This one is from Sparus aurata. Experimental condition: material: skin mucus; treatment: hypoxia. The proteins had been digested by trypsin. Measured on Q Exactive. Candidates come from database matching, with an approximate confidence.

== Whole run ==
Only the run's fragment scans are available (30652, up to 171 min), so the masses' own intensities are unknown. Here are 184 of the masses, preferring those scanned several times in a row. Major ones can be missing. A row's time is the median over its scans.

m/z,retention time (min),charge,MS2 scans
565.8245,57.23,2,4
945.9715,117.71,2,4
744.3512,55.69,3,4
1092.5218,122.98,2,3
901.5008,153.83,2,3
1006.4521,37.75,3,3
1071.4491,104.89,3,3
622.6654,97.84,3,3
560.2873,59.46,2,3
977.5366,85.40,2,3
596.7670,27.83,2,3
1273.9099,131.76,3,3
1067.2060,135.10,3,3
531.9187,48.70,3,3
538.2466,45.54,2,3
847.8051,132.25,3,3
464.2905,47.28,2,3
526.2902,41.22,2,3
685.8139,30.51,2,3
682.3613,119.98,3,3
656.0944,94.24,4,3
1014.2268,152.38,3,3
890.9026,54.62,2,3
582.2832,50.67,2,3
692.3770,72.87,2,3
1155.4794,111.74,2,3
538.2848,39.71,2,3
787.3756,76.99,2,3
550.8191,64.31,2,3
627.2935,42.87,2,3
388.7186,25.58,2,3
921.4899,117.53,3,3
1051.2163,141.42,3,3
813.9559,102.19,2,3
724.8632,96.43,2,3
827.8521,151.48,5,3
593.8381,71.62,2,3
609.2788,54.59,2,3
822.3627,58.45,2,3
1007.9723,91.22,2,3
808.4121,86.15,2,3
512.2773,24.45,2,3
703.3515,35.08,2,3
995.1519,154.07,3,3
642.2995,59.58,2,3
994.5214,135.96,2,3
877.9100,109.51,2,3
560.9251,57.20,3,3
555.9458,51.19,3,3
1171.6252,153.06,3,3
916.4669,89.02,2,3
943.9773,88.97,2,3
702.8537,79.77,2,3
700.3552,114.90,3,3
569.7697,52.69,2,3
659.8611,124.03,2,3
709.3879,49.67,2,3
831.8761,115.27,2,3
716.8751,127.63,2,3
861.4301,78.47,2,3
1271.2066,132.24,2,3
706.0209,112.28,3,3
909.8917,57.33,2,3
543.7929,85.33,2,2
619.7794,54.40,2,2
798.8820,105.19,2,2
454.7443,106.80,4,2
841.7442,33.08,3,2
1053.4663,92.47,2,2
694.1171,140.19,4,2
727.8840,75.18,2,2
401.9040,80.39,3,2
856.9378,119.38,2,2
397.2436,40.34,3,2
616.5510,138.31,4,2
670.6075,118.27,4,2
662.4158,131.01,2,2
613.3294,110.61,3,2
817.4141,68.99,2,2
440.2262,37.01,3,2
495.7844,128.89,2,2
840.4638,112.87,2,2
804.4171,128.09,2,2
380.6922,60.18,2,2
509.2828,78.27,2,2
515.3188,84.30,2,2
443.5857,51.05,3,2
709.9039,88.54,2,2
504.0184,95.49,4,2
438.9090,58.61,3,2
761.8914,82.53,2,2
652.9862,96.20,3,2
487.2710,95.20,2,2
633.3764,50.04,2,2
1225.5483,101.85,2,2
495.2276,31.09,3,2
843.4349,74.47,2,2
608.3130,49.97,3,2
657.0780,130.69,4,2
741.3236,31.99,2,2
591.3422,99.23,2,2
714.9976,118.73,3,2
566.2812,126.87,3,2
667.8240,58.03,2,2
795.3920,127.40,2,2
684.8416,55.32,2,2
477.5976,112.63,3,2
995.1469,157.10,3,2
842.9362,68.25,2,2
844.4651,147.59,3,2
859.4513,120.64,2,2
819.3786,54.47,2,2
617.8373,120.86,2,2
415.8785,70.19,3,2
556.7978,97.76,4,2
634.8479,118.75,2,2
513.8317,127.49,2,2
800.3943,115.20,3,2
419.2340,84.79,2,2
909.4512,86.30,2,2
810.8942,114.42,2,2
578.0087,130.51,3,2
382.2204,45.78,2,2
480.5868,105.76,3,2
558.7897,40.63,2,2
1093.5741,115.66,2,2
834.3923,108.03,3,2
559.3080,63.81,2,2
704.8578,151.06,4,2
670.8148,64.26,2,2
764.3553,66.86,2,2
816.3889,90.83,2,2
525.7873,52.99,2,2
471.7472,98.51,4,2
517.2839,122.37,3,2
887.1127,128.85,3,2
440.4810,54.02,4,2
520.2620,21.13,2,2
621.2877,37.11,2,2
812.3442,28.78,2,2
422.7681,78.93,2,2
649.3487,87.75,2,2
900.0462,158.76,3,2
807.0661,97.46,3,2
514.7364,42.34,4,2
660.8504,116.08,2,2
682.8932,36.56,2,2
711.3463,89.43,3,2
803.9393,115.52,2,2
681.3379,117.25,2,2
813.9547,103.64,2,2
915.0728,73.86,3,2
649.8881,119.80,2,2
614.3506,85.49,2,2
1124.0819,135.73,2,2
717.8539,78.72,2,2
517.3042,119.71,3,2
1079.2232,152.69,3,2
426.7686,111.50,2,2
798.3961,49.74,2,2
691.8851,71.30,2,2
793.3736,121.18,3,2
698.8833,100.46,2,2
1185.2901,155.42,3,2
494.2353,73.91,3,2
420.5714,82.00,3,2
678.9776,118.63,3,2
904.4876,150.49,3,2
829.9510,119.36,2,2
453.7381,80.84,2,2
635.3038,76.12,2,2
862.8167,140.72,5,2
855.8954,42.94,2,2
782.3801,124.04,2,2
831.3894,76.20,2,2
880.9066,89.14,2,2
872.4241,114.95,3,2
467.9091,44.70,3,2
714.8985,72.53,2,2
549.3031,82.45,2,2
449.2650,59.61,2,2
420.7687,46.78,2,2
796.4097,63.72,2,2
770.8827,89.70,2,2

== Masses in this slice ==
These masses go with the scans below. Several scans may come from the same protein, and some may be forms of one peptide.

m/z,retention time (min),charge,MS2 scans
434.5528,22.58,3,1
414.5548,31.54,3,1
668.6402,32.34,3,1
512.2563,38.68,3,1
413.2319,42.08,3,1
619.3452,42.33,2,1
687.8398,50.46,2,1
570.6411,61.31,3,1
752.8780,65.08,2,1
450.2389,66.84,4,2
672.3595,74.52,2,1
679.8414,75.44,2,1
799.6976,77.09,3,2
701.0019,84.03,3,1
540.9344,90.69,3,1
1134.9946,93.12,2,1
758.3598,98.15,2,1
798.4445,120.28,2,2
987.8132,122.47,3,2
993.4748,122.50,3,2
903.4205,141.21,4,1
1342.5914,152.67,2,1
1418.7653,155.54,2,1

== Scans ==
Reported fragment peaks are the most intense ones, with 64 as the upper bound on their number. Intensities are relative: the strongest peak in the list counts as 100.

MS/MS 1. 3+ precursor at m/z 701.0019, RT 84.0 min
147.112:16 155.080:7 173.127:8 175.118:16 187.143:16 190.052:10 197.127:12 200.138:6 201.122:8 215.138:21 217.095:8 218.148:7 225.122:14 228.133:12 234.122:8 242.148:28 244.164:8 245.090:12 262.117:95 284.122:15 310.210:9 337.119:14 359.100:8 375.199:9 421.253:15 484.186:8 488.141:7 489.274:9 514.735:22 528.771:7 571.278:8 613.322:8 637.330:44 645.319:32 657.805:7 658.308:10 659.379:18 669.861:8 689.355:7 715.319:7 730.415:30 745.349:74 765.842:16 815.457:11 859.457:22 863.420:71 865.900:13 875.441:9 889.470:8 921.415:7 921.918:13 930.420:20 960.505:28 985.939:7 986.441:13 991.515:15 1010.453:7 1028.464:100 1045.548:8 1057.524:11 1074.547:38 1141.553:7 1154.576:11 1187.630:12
Top candidate: LQESLTDC[Carbamidomethyl]YKPTEDFVR, 98%
Fragment annotation:
y1 175.118
b2-NH3 225.122
b2 242.148
y3 421.253
y10^2 657.805
y10^2 isotope 658.308
y11^2 715.319
y12^2 765.842
y7 863.420
y14^2 865.900
y15-H2O^2 921.415
y15-H2O^2 isotope 921.918
y15^2 930.420
y16-NH3^2 985.939
y16-NH3^2 isotope 986.441
y8 991.515
y9 1154.576

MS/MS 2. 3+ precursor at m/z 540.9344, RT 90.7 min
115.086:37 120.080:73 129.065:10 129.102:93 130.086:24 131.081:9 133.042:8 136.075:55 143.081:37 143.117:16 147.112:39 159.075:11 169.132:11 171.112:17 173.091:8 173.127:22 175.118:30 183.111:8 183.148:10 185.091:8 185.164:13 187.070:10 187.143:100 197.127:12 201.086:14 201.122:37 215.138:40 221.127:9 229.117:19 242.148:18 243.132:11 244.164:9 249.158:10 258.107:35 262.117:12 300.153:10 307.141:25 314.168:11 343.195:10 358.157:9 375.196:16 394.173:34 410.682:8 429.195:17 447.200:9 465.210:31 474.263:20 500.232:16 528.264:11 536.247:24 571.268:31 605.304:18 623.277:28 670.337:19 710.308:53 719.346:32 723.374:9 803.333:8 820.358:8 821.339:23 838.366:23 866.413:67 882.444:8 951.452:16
Top candidate: AADLEAVIQSSAASC[Carbamidomethyl]K, 99%
Fragment annotation:
a2 115.086
y1-H2O 129.102
y1-NH3 130.086
imm(C(cam)) 133.042
b2 143.081
y1 147.112
b3 258.107
int. ADL 300.153
y2 307.141
int. LEA 314.168
int. DLE 358.157
y3 394.173
y8-H2O^2 410.682
int. ADLE 429.195
y4-H2O 447.200
y4 465.210
b5 500.232
y5 536.247
b6 571.268
y6 623.277
b7 670.337
y7 710.308
y8-H2O 820.358
y8-NH3 821.339
y8 838.366
y9 951.452

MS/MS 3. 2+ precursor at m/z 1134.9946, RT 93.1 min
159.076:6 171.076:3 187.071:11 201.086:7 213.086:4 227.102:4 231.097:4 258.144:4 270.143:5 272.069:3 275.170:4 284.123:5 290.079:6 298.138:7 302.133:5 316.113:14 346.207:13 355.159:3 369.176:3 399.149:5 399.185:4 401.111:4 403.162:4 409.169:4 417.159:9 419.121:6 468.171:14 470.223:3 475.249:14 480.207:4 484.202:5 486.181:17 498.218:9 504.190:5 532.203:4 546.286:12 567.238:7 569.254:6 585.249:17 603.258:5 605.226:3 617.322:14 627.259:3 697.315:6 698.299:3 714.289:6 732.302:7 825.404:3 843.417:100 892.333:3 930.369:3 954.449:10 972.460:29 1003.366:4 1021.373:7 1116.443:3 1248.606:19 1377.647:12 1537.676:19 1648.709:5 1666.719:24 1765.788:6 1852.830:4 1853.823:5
Top candidate: DAETSVEC[Carbamidomethyl]EIYEPEAAEAQK, 99%
Fragment annotation:
a2 159.076
b2 187.071
int. AE 201.086
int. ET-H2O 213.086
int. EP 227.102
int. ET 231.097
y2-NH3 258.144
int. EC[Carbamidomethyl]-H2O 272.069
y2 275.170
int. AET-H2O 284.123
int. EC[Carbamidomethyl] 290.079
int. PEA 298.138
int. AET 302.133
b3 316.113
y3 346.207
int. PEAA 369.176
b4-H2O 399.149
int. EC[Carbamidomethyl]E-H2O 401.111
int. C[Carbamidomethyl]EI 403.162
b4 417.159
int. EC[Carbamidomethyl]E 419.121
y4 475.249
b5-H2O 486.181
int. PEAAE 498.218
b5 504.190
int. EC[Carbamidomethyl]EI 532.203
y5 546.286
int. PEAAEA 569.254
b6-H2O 585.249
b6 603.258
y6 617.322
b7-H2O 714.289
b7 732.302
y8-H2O 825.404
y8 843.417
b8 892.333
y9-H2O 954.449
y9 972.460
b9-H2O 1003.366
b9 1021.373
b10-H2O 1116.443
y11 1248.606
y12 1377.647
y13 1537.676
y14-H2O 1648.709
y14 1666.719
y15 1765.788
y16 1852.830
y16 isotope 1853.823

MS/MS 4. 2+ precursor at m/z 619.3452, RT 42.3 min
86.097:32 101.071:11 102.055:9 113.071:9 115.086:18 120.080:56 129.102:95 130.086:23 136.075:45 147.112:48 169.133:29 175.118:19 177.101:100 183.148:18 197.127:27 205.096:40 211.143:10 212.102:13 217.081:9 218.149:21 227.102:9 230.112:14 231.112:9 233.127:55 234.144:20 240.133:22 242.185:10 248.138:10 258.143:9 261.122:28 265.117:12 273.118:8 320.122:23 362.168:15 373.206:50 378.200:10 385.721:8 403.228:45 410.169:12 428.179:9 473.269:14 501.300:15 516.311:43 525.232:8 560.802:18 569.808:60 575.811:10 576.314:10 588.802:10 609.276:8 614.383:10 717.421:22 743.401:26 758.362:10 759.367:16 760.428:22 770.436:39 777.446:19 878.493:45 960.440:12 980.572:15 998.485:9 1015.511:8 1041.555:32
Top candidate: VPYTYLKPEK, 99%
Fragment annotation:
imm(L/I) 86.097
imm(E) 102.055
y1-H2O 129.102
y1-NH3 130.086
imm(Y) 136.075
y1 147.112
a2 169.133
b2 197.127
y2-H2O 258.143
int. PYT 362.168
y3 373.206
int. TYL 378.200
int. YTY-H2O 410.169
int. YTY 428.179
y4 501.300
int. PYTY 525.232
y9-H2O^2 560.802
y9^2 569.808
y5 614.383
y6 777.446
y7 878.493
y8 1041.555

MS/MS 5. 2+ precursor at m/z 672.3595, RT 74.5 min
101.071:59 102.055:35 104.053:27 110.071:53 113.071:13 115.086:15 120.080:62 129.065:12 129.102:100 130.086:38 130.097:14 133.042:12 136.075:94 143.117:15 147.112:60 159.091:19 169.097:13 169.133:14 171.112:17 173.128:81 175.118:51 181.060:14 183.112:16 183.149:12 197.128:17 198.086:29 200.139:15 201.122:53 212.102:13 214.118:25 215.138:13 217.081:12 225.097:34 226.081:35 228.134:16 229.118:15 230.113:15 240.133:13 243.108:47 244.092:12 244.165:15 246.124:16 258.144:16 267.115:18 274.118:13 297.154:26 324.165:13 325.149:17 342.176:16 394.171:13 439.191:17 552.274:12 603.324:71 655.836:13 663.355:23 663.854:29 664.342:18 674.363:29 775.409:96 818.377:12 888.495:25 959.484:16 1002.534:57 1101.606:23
Top candidate: QNVNLTAPIMSR, 99%
Fragment annotation:
a1 101.071
imm(M) 104.053
y1 175.118
b2-H2O 225.097
b2-NH3 226.081
b2 243.108
b3-H2O 324.165
b3-NH3 325.149
b3 342.176
b4-NH3 439.191
b5-NH3 552.274
y5 603.324
precursor-H2O^2 663.355
precursor-H2O^2 isotope 663.854
y6 674.363
y7 775.409
y8 888.495
y9 1002.534
y10 1101.606

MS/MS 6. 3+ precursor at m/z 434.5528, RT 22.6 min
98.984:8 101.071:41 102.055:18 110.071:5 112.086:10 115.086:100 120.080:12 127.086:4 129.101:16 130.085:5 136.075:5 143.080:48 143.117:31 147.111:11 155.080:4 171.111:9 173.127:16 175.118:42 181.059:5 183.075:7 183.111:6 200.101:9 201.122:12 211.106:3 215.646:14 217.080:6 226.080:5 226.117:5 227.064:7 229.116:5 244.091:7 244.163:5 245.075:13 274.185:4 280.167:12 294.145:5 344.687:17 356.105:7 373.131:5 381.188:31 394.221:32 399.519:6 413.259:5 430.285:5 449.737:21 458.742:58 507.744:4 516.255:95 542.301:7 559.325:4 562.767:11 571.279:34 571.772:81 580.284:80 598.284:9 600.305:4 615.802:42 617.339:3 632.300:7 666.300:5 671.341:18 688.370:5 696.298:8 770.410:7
Top candidate: AAQDEVEEVRR, 99%
Fragment annotation:
imm(Q) 101.071
imm(E) 102.055
imm(R-NH3) 112.086
a2 115.086
b2 143.080
y1 175.118
int. AQ 200.101
int. EV-CO 201.122
int. EV-H2O 211.106
y3^2 215.646
int. DE-CO 217.080
int. DE-H2O 227.064
int. EV 229.116
int. QD 244.091
int. DE 245.075
y4^2 280.167
y5^2 344.687
int. QDE 373.131
y6^2 394.221
y3-NH3 413.259
y3 430.285
y7-H2O^2 449.737
y7^2 458.742
y8-NH3^2 507.744
y8^2 516.255
y4-NH3 542.301
y4 559.325
y9-H2O^2 571.279
y9-NH3^2 571.772
y9^2 580.284
y10^2 615.802
y5-NH3 671.341
y5 688.370
y6-NH3 770.410

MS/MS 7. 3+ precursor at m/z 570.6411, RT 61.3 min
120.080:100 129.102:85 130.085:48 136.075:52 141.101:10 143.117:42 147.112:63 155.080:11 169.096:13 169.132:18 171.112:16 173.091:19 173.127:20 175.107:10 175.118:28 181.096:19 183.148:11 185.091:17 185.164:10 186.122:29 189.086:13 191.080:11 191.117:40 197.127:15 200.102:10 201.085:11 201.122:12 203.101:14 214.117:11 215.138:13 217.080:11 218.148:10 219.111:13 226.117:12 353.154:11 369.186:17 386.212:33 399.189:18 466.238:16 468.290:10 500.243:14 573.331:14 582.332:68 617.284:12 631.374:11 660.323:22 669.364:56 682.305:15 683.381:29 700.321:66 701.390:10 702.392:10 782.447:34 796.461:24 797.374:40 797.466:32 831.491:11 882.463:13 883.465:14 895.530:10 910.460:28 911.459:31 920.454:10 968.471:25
Top candidate: TTAQSQPTIISPVPNR, 90%
Fragment annotation:
a2 175.107
y1 175.118
b2-H2O 185.091
b2 203.101
y3-NH3 369.186
y3 386.212
y5 582.332
b6 617.284
y6 669.364
y7 782.447
b8-H2O 797.374
y8 895.530
b9-H2O 910.460
b9-H2O isotope 911.459
Likely also present: AELRDDPIINTHLAK [z=3] - y1 147.112, b2 201.085, y2 218.148, y4 468.290, y6 683.381, b6 700.321, y7 796.461

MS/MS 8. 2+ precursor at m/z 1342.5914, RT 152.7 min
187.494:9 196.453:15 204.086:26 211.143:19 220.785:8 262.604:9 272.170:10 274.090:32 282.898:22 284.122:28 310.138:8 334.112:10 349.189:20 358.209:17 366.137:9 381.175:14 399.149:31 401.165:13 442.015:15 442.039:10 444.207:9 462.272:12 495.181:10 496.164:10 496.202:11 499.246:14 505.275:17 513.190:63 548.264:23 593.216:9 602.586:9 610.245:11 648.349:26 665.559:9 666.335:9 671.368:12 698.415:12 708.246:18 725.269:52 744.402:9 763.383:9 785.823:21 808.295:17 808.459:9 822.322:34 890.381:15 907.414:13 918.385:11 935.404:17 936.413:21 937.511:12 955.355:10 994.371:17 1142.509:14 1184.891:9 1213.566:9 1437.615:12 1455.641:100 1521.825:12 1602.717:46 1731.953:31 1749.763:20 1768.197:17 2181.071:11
Top candidate: [Gln->pyro-Glu]-QTPADDNPIFFPTDSEYDWLMAK, 99%
Fragment annotation:
int. PAD 284.122
b3 310.138
y3 349.189
int. PIF 358.209
b4 381.175
int. PADD 399.149
int. PTDS 401.165
y4 462.272
b5 496.202
int. PIFF 505.275
int. PADDN 513.190
b6-H2O 593.216
int. PADDNP 610.245
y5 648.349
b7-NH3 708.246
b7 725.269
y6 763.383
b8 822.322
a9 907.414
b9-NH3 918.385
b9 935.404
y9 1142.509
y12-H2O 1437.615
y12 1455.641
y13 1602.717
y14 1749.763

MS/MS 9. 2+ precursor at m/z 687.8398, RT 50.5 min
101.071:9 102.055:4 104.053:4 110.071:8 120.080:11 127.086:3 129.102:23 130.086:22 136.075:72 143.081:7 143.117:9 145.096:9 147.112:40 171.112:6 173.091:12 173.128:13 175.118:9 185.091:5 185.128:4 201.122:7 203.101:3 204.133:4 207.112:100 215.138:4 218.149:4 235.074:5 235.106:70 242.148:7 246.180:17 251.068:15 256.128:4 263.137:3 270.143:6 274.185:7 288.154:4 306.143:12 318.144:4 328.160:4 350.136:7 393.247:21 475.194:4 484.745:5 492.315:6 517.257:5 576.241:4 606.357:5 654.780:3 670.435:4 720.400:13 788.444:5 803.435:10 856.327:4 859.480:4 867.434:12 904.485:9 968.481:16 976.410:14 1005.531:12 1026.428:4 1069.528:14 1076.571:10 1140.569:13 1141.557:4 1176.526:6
Top candidate: AYATTM[Oxidation]NNVFVK, 99%
Fragment annotation:
imm(M) 104.053
imm(F) 120.080
y1-H2O 129.102
y1-NH3 130.086
imm(Y) 136.075
int. AT-CO 145.096
y1 147.112
int. AT 173.091
int. TT-H2O 185.091
int. TT 203.101
a2 207.112
b2 235.106
y2 246.180
b3 306.143
int. NNV 328.160
int. TTM[Oxidation] 350.136
y3 393.247
int. M[Oxidation]NNV 475.194
y8^2 484.745
y4 492.315
y5 606.357
y6 720.400
y7-CH4SO 803.435
y7 867.434
y8-CH4SO 904.485
y8 968.481
y9-CH4SO 1005.531
y9 1069.528
y10-CH4SO 1076.571
y10 1140.569

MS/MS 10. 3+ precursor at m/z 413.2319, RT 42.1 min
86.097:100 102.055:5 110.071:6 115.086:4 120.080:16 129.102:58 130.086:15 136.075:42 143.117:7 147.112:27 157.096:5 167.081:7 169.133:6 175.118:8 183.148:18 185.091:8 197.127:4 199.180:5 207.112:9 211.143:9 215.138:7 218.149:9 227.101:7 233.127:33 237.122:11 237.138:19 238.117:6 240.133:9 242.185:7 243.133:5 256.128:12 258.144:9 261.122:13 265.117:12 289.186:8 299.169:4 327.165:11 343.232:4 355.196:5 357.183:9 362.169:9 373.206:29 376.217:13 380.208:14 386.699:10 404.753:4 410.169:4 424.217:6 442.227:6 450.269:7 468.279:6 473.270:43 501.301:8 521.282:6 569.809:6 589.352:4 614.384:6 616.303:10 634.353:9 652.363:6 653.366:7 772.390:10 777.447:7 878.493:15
The same neutral mass as scan 4, at another charge and at about the same time. The peaks in common include scan 4's b2, y1, y3, y4, y5, y6, y7 and y9^2.
Top candidate: VPYTYLKPEK, 99%
Fragment annotation:
imm(L/I) 86.097
imm(E) 102.055
y1-H2O 129.102
y1-NH3 130.086
imm(Y) 136.075
y1 147.112
a2 169.133
b2 197.127
y2-H2O 258.144
y3-H2O 355.196
int. PYT 362.169
y3 373.206
y9^3 380.208
int. LKPE 468.279
y4 501.301
y8^2 521.282
y9^2 569.809
y5 614.384
y6 777.447
y7 878.493

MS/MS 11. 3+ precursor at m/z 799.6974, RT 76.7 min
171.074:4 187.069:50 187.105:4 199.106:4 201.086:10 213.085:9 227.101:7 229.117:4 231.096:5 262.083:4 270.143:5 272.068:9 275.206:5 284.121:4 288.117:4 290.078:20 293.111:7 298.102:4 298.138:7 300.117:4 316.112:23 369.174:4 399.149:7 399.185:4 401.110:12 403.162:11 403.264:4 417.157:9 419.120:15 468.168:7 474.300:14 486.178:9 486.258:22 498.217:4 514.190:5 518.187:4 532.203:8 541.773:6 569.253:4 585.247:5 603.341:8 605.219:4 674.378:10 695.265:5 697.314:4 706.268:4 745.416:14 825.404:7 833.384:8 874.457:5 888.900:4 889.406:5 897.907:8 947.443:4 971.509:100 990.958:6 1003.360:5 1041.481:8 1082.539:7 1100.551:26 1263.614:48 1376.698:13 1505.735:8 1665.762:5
Relative to scan 3, the neutral mass is about 128.10 Da heavier. Shared peaks include that scan's b2, b3 and b4. Shifted by that mass: scan 3's y2 to 403.264 (y3 here), y3 to 474.300 (y4 here), y4 to 603.341 (y5 here), y5 to 674.378 (y6 here), y6 to 745.416 (y7 here).
Top candidate: DAETSVEC[Carbamidomethyl]EIYEPEAAEAQKK, 99%
Fragment annotation:
b2 187.069
int. SV 187.105
int. EP-CO 199.106
int. AE 201.086
int. ET-H2O 213.085
int. EP 227.101
int. VE 229.117
int. ET 231.096
int. EC[Carbamidomethyl]-CO 262.083
int. EC[Carbamidomethyl]-H2O 272.068
y2 275.206
a3 288.117
int. EC[Carbamidomethyl] 290.078
int. YE 293.111
b3-H2O 298.102
int. PEA 298.138
b3 316.112
int. PEAA 369.174
b4-H2O 399.149
int. EC[Carbamidomethyl]E-H2O 401.110
int. C[Carbamidomethyl]EI 403.162
y3 403.264
b4 417.157
int. EC[Carbamidomethyl]E 419.120
y4 474.300
b5-H2O 486.178
y9^2 486.258
int. PEAAE 498.217
int. VEC[Carbamidomethyl]E 518.187
int. EC[Carbamidomethyl]EI 532.203
y10-H2O^2 541.773
int. PEAAEA 569.253
b6-H2O 585.247
y5 603.341
y6 674.378
y7 745.416
y14^2 833.384
y8 874.457
y15-H2O^2 888.900
y15-H2O^2 isotope 889.406
y15^2 897.907
y16^2 947.443
y9 971.509
y17^2 990.958
b9-H2O 1003.360
y18^2 1041.481
y10-H2O 1082.539
y10 1100.551
y11 1263.614
y12 1376.698
y13 1505.735
y14 1665.762

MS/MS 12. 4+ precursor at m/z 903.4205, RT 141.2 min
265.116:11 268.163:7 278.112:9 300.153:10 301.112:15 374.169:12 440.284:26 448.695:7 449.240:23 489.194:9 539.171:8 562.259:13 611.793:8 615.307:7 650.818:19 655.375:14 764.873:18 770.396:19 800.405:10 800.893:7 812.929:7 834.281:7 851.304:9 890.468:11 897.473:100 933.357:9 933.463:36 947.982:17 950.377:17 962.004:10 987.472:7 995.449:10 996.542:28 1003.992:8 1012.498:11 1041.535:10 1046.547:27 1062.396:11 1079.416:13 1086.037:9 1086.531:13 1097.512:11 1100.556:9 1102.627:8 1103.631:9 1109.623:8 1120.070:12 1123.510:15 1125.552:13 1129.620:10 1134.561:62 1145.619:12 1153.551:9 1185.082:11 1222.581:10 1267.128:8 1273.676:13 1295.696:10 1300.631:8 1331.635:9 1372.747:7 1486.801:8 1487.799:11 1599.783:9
Top candidate: none found

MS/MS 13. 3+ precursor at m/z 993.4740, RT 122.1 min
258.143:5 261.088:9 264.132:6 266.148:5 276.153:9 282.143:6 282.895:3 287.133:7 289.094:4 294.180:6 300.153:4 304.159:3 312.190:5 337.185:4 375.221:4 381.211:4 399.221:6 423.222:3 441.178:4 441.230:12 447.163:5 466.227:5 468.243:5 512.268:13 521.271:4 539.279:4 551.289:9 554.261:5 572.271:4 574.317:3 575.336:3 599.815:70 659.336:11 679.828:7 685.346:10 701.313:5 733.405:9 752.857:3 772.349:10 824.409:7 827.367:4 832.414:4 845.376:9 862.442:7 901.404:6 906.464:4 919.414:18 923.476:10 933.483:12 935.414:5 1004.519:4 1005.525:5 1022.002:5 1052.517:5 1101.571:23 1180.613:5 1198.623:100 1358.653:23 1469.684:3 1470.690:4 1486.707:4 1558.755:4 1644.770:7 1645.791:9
Top candidate: MEPTIEAFP[Oxidation]TTVSAQ[Deamidated]C[Carbamidomethyl]PPAAEGTSLVEK, 99%
Fragment annotation:
y2-H2O 258.143
b2 261.088
int. PPA 266.148
y2 276.153
int. PTI-H2O 294.180
int. PTI 312.190
int. PPAA 337.185
y3 375.221
b4-H2O 441.178
int. EPTI 441.230
int. PPAAE 466.227
int. PTIEA 512.268
y11^2 551.289
b5-H2O 554.261
b5 572.271
y5 575.336
y12^2 599.815
int. PTIEAF 659.336
y13^2 679.828
b6 701.313
y7 733.405
b7 772.349
y8 862.442
b8-H2O 901.404
b8 919.414
y9 933.483
y10 1004.519
y11 1101.571
y12-H2O 1180.613
y12 1198.623
y13 1358.653
y14-H2O 1469.684
y14-H2O isotope 1470.690

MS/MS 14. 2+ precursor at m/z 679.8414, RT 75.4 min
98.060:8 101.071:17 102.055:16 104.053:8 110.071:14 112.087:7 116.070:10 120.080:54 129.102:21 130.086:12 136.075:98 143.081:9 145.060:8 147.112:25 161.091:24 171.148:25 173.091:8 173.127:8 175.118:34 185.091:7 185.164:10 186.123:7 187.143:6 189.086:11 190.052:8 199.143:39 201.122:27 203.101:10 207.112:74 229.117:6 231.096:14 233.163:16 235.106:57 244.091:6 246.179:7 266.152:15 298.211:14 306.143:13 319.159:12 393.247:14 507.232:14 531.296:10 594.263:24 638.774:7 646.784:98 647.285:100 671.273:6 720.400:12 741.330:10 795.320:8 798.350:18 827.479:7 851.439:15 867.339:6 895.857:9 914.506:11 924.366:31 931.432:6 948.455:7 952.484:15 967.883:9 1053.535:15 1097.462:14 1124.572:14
Relative to scan 9, this peptide measures about 16.00 Da lighter. Shared peaks include that scan's b2, b3, y1, y2, y3 and y6. Shifted by that mass: that scan's y7 to 851.439, y8 to 952.484, y9 to 1053.535, y10 to 1124.572.
Top candidate: AYATTMNNVFVK, 99%
Fragment annotation:
imm(M) 104.053
imm(F) 120.080
y1-H2O 129.102
y1-NH3 130.086
imm(Y) 136.075
y1 147.112
a2 207.112
b2 235.106
y2 246.179
b3 306.143
y3 393.247
y6 720.400
y7 851.439
y8 952.484
y9 1053.535
y10 1124.572

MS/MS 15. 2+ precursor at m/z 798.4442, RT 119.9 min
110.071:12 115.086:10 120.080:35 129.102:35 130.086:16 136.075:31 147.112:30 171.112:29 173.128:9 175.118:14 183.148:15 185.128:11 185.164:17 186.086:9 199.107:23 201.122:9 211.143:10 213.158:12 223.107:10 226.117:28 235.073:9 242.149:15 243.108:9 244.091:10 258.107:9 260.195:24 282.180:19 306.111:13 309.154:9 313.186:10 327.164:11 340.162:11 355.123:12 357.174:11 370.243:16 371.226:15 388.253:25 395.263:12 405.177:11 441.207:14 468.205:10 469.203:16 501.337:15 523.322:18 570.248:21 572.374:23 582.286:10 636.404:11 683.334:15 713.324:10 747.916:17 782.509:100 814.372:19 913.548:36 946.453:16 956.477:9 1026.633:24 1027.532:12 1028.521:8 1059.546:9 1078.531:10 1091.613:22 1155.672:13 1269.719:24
Top candidate: TPQNELMPIAIQLK, 99%
Fragment annotation:
y1-H2O 129.102
y1-NH3 130.086
y1 147.112
a2 171.112
int. PI-CO 183.148
int. IA 185.128
b2 199.107
int. PI 211.143
int. PQ 226.117
int. IQ 242.149
int. QN 243.108
int. NE 244.091
y2 260.195
int. PIA 282.180
b3-H2O 309.154
int. AIQ 313.186
b3 327.164
int. PQN 340.162
int. NEL 357.174
y3-H2O 370.243
y3-NH3 371.226
y3 388.253
int. PIAI 395.263
b4 441.207
int. PQNE 469.203
y4 501.337
int. PIAIQ 523.322
b5 570.248
y5 572.374
int. PQNEL 582.286
int. PIAIQL 636.404
b6 683.334
int. PQNELM 713.324
y13^2 747.916
y7 782.509
b7 814.372
y8 913.548
y9 1026.633
y10 1155.672
y11 1269.719

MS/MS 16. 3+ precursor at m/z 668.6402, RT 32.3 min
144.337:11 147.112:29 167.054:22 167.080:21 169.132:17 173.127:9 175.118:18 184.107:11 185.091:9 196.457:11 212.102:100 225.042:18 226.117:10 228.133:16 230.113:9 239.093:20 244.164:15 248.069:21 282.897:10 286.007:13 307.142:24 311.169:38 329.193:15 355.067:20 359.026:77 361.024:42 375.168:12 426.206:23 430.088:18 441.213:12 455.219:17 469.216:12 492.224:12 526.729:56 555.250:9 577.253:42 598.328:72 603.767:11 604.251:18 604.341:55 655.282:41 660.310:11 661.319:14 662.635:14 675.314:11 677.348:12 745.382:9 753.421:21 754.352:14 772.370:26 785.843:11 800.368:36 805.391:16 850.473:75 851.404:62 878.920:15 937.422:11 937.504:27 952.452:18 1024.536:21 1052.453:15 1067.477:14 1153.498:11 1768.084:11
Top candidate: SC[Carbamidomethyl]EARPVHDTPVYGQC[Carbamidomethyl]K, 99%
Fragment annotation:
y1 147.112
b2 248.069
y2 307.142
y7^2 426.206
b8^2 469.216
y4 492.224
b9^2 526.729
b10^2 577.253
b5 604.251
y5 655.282
precursor-H2O^3 662.635
b12^2 675.314
y6 754.352
a7 772.370
b7 800.368
y14-H2O^2 805.391
y7 851.404
y15^2 878.920
b8 937.422
y8 952.452
b9 1052.453
y9 1067.477
b10 1153.498

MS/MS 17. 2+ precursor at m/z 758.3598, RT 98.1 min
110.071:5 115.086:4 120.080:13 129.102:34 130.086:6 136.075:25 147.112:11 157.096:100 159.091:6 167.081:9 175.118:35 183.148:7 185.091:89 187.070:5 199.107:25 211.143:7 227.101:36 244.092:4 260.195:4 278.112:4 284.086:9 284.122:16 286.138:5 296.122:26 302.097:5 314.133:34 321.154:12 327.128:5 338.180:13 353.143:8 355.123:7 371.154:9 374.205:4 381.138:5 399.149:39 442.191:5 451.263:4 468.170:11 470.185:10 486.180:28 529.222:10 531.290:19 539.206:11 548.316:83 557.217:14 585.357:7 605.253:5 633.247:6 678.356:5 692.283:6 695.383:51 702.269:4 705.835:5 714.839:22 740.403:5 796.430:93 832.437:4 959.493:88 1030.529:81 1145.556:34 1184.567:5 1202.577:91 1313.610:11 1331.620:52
Top candidate: SPEGDAYTFPIYR, 99%
Fragment annotation:
imm(F) 120.080
imm(Y) 136.075
a2 157.096
b2-H2O 167.081
y1 175.118
int. PI-CO 183.148
b2 185.091
int. EG 187.070
int. PE-CO 199.107
int. PI 211.143
int. PE 227.101
int. GDA 244.092
int. EGD-H2O 284.086
int. PEG 284.122
a3 286.138
b3-H2O 296.122
int. EGD 302.097
b3 314.133
y2-NH3 321.154
y2 338.180
b4-H2O 353.143
b4 371.154
int. PIY 374.205
int. PEGD 399.149
y3 451.263
b5-H2O 468.170
int. PEGDA 470.185
b5 486.180
a6 529.222
y4-NH3 531.290
b6-H2O 539.206
y4 548.316
b6 557.217
int. PEGDAY 633.247
y5-NH3 678.356
y5 695.383
b7-H2O 702.269
y12-H2O^2 705.835
y12^2 714.839
y6 796.430
y7 959.493
y8 1030.529
y9 1145.556
y10-H2O 1184.567
y10 1202.577
y11-H2O 1313.610
y11 1331.620

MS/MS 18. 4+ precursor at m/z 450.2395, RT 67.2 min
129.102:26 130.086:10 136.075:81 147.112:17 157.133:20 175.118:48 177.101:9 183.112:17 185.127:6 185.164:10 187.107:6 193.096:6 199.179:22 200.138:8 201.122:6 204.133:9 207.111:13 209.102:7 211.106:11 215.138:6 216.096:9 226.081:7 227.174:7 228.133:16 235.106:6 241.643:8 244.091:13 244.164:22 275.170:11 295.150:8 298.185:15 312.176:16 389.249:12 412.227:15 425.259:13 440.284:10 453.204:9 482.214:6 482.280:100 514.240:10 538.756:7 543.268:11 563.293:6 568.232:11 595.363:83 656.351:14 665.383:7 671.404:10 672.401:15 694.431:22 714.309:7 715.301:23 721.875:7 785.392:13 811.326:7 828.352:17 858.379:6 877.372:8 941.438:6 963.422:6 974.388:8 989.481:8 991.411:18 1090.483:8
Top candidate: INQDRQEGYVLGLHR, 99%
Fragment annotation:
imm(Y) 136.075
y1 175.118
a2 200.138
b2-NH3 211.106
int. QD-CO 216.096
b2 228.133
y4^2 241.643
int. QD 244.091
y2-NH3 295.150
y5^2 298.185
y2 312.176
y3 425.259
b4-H2O 453.204
y4 482.280
y5 595.363
y6 694.431
y12^2 721.875
b8 941.438
Likely also present: INEGFELMHAGK [z=3] - y1 147.112, y2 204.133, y3 275.170, y4 412.227, y5 543.268, y6 656.351, y7 785.392, y9 989.481

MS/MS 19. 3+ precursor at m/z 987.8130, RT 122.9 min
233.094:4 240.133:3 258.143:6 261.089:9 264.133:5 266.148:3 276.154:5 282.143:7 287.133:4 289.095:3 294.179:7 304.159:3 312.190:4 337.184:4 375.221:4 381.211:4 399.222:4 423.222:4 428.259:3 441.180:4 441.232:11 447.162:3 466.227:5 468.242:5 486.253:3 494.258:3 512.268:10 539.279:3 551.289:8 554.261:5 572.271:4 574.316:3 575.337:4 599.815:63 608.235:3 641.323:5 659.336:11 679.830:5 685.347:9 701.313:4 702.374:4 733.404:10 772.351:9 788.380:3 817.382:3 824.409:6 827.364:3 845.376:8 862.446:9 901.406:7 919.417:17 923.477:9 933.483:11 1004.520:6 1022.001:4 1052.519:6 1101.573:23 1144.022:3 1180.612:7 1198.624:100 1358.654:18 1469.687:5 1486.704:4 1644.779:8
Compared with scan 13, this peptide measures about 16.98 Da lighter. Shared peaks include scan 13's y9, y10, y11, y11^2, y12, y12^2, y13 and y13^2.
Top candidate: MEPTIEAFPTTVSAQC[Carbamidomethyl]PPAAEGTSLVEK, 99%
Fragment annotation:
a2 233.094
int. PAA 240.133
y2-H2O 258.143
b2 261.089
int. PPA 266.148
y2 276.154
int. SAQ 287.133
int. QC[Carbamidomethyl] 289.095
int. PTI-H2O 294.179
int. PTI 312.190
int. PPAA 337.184
y3 375.221
int. PTTV 399.222
b4-H2O 441.180
int. EPTI 441.232
int. SAQC[Carbamidomethyl] 447.162
int. PPAAE 466.227
int. PTTVS 486.253
int. PTIEA 512.268
y11^2 551.289
b5-H2O 554.261
b5 572.271
y5 575.337
y12^2 599.815
int. PTIEAF 659.336
y13^2 679.830
b6 701.313
y7 733.404
b7 772.351
y8 862.446
b8-H2O 901.406
b8 919.417
y9 933.483
y10 1004.520
y20^2 1022.001
y11 1101.573
y12-H2O 1180.612
y12 1198.624
y13 1358.654
y14-NH3 1469.687
y14 1486.704
y16 1644.779

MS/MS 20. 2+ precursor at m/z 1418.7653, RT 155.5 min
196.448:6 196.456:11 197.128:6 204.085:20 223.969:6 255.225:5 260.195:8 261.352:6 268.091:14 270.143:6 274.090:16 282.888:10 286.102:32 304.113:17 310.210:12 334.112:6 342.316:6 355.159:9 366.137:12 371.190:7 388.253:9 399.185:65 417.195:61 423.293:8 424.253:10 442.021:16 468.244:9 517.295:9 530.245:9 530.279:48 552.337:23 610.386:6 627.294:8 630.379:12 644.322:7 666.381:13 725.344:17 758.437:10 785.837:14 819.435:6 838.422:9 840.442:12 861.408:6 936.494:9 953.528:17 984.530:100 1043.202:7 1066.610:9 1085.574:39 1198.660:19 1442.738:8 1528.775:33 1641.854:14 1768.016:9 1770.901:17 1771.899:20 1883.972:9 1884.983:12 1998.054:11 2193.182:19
Top candidate: [Acetyl]-SSSLLNPVLLEISNELTPEQLEQIK, 99%
Fragment annotation:
int. PV 197.128
y2 260.195
b3-H2O 286.102
b3 304.113
int. PVL 310.210
int. PEQ 355.159
int. EQL 371.190
y3 388.253
b4-H2O 399.185
b4 417.195
int. PVLL 423.293
int. LNPV 424.253
int. PEQL 468.244
y4 517.295
b5 530.279
int. PVLLE 552.337
b6-NH3 627.294
y5 630.379
b6 644.322
int. PEQLEQ 725.344
y6 758.437
b8 840.442
b9-NH3 936.494
b9 953.528
y8 984.530
b10 1066.610
y9 1085.574
y10 1198.660
y13 1528.775
y14 1641.854
y15 1770.901
y15 isotope 1771.899
y16 1883.972
y16 isotope 1884.983
y19 2193.182

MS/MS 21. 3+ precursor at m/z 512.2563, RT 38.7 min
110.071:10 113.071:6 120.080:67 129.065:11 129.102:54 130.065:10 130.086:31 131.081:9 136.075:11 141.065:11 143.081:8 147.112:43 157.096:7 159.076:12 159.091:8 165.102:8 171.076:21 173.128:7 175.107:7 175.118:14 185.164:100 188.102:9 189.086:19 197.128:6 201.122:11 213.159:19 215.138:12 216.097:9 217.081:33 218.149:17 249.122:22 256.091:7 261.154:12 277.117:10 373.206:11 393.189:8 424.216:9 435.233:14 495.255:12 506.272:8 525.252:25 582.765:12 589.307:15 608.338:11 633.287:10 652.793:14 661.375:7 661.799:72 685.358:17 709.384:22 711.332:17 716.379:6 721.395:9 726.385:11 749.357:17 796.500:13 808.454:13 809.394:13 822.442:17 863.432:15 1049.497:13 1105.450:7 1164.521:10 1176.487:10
Top candidate: LVGTDGESDRTWAK, 99%
Fragment annotation:
y1-H2O 129.102
y1-NH3 130.086
y1 147.112
imm(W) 159.091
a2 185.164
y2-NH3 201.122
b2 213.159
y2 218.149
y9^2 525.252
y10^2 582.765
y11^2 633.287
y12-H2O^2 652.793
y5 661.375
y12^2 661.799
y13^2 711.332
y7 863.432
y9 1049.497
y10 1164.521
Likely also present: TDVTLAYNK [z=2] - b2 217.081, y2 261.154, y3 424.216, y4 495.255, y5 608.338, y6 709.384, y7 808.454

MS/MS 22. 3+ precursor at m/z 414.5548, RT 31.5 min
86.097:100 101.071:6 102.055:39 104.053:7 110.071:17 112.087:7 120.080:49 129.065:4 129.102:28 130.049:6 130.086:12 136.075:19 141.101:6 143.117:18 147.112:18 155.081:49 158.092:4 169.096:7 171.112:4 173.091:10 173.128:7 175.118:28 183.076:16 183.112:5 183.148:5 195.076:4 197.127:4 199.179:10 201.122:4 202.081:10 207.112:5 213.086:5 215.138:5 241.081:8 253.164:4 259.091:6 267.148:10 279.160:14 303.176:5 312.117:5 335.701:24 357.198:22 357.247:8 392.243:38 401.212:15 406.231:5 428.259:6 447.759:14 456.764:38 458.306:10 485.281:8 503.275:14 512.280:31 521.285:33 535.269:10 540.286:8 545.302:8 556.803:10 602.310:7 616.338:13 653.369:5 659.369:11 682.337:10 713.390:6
Top candidate: EAEELIRPER, 99%
Fragment annotation:
imm(L/I) 86.097
a1 102.055
imm(R-NH3) 112.087
y1-NH3 158.092
a2 173.091
y1 175.118
b2-H2O 183.076
int. EE-H2O 241.081
int. EE 259.091
y4^2 279.160
b3-H2O 312.117
y5^2 335.701
y6^2 392.243
y3 401.212
y7-H2O^2 447.759
y7^2 456.764
y8-H2O^2 512.280
y8^2 521.285
y4-NH3 540.286
y9^2 556.803
y5-NH3 653.369

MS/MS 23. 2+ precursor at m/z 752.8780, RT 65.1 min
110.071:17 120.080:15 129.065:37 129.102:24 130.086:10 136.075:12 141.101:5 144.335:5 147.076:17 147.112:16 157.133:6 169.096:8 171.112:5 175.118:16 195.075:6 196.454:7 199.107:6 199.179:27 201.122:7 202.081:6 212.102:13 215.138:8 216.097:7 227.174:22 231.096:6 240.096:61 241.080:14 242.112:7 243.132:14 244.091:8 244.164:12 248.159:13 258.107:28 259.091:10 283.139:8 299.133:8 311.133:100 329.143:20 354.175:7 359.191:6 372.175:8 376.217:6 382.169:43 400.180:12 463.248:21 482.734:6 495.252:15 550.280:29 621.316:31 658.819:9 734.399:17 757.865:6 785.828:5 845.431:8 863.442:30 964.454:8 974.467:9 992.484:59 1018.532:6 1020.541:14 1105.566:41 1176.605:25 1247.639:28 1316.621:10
Top candidate: EQAALEELASSQTK, 99%
Fragment annotation:
y1-H2O 129.102
y1-NH3 130.086
y1 147.112
int. LE-CO 215.138
int. SQ 216.097
int. EE-CO 231.096
b2-H2O 240.096
b2-NH3 241.080
int. LE 243.132
y2 248.159
b2 258.107
int. EE 259.091
b3-H2O 311.133
b3 329.143
y3-NH3 359.191
int. LEE 372.175
y3 376.217
b4-H2O 382.169
b4 400.180
y4 463.248
b5-H2O 495.252
y5 550.280
y6 621.316
y7 734.399
y8-H2O 845.431
y8 863.442
y9-H2O 974.467
y9 992.484
y10 1105.566
y11 1176.605
y12 1247.639

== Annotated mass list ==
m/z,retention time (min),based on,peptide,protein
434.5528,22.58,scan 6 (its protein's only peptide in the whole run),AAQDEVEEVRR,HIP1 (rests on one peptide)
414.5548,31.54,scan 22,EAEELIRPER,MCM6
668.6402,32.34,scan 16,SC[Carbamidomethyl]EARPVHDTPVYGQC[Carbamidomethyl]K,Fetuin B (A0A671VS13)
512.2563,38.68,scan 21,LVGTDGESDRTWAK,Lipoxygenase domain-containing protein (A0A671X1L3)
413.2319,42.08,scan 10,VPYTYLKPEK,Lipoxygenase domain-containing protein (A0A671X1L3)
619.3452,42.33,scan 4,VPYTYLKPEK,Lipoxygenase domain-containing protein (A0A671X1L3)
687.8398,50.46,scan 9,AYATTM[Oxidation]NNVFVK,Lipoxygenase domain-containing protein (A0A671X1L3)
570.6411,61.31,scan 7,TTAQSQPTIISPVPNR,RNF114
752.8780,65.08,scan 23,EQAALEELASSQTK,SPAG7
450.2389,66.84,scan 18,INQDRQEGYVLGLHR,Fetuin B (A0A671VS13)
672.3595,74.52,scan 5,QNVNLTAPIMSR,MCM6
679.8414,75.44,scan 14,AYATTMNNVFVK,Lipoxygenase domain-containing protein (A0A671X1L3)
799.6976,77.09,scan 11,DAETSVEC[Carbamidomethyl]EIYEPEAAEAQKK,Fetuin B (A0A671VS13)
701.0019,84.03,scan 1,LQESLTDC[Carbamidomethyl]YKPTEDFVR,PPP1R14C
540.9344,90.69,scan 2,AADLEAVIQSSAASC[Carbamidomethyl]K,RNF114
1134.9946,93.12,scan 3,DAETSVEC[Carbamidomethyl]EIYEPEAAEAQK,Fetuin B (A0A671VS13)
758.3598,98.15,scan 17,SPEGDAYTFPIYR,Lipoxygenase domain-containing protein (A0A671X1L3)
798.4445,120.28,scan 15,TPQNELMPIAIQLK,Lipoxygenase domain-containing protein (A0A671X1L3)
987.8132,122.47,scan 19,MEPTIEAFPTTVSAQC[Carbamidomethyl]PPAAEGTSLVEK,Fetuin B (A0A671VS13)
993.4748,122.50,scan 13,MEPTIEAFP[Oxidation]TTVSAQ[Deamidated]C[Carbamidomethyl]PPAAEGTSLVEK,Fetuin B (A0A671VS13)
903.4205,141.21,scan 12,unlabelled,-
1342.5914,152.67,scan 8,[Gln->pyro-Glu]-QTPADDNPIFFPTDSEYDWLMAK,Lipoxygenase domain-containing protein (A0A671X1L3)
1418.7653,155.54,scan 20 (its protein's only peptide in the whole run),[Acetyl]-SSSLLNPVLLEISNELTPEQLEQIK,fadd (rests on one peptide)

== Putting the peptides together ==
- Scans 2 and 7: 2 peptides of E3 ubiquitin-protein ligase RNF114 (RNF114, A0A671WF75). These scans cover residues 76-91 and 122-137 of its 227 residues.
- Scans 3, 11, 13, 16, 18 and 19: 5 peptides of Fetuin B (LOC115591718, A0A671VS13). These scans cover residues 132-146, 183-199, 332-352 and 553-580 of its 592 residues.
- Scans 4, 8, 9, 10, 14, 15, 17 and 21: 6 peptides of Lipoxygenase domain-containing protein (LOC115591220, A0A671X1L3). These scans cover residues 14-39, 90-102, 254-290 and 593-602 of its 609 residues.
- Scans 5 and 22: 2 peptides of DNA replication licensing factor MCM6 (MCM6, A0A671TUN1). These scans cover residues 50-59 and 520-531 of its 874 residues.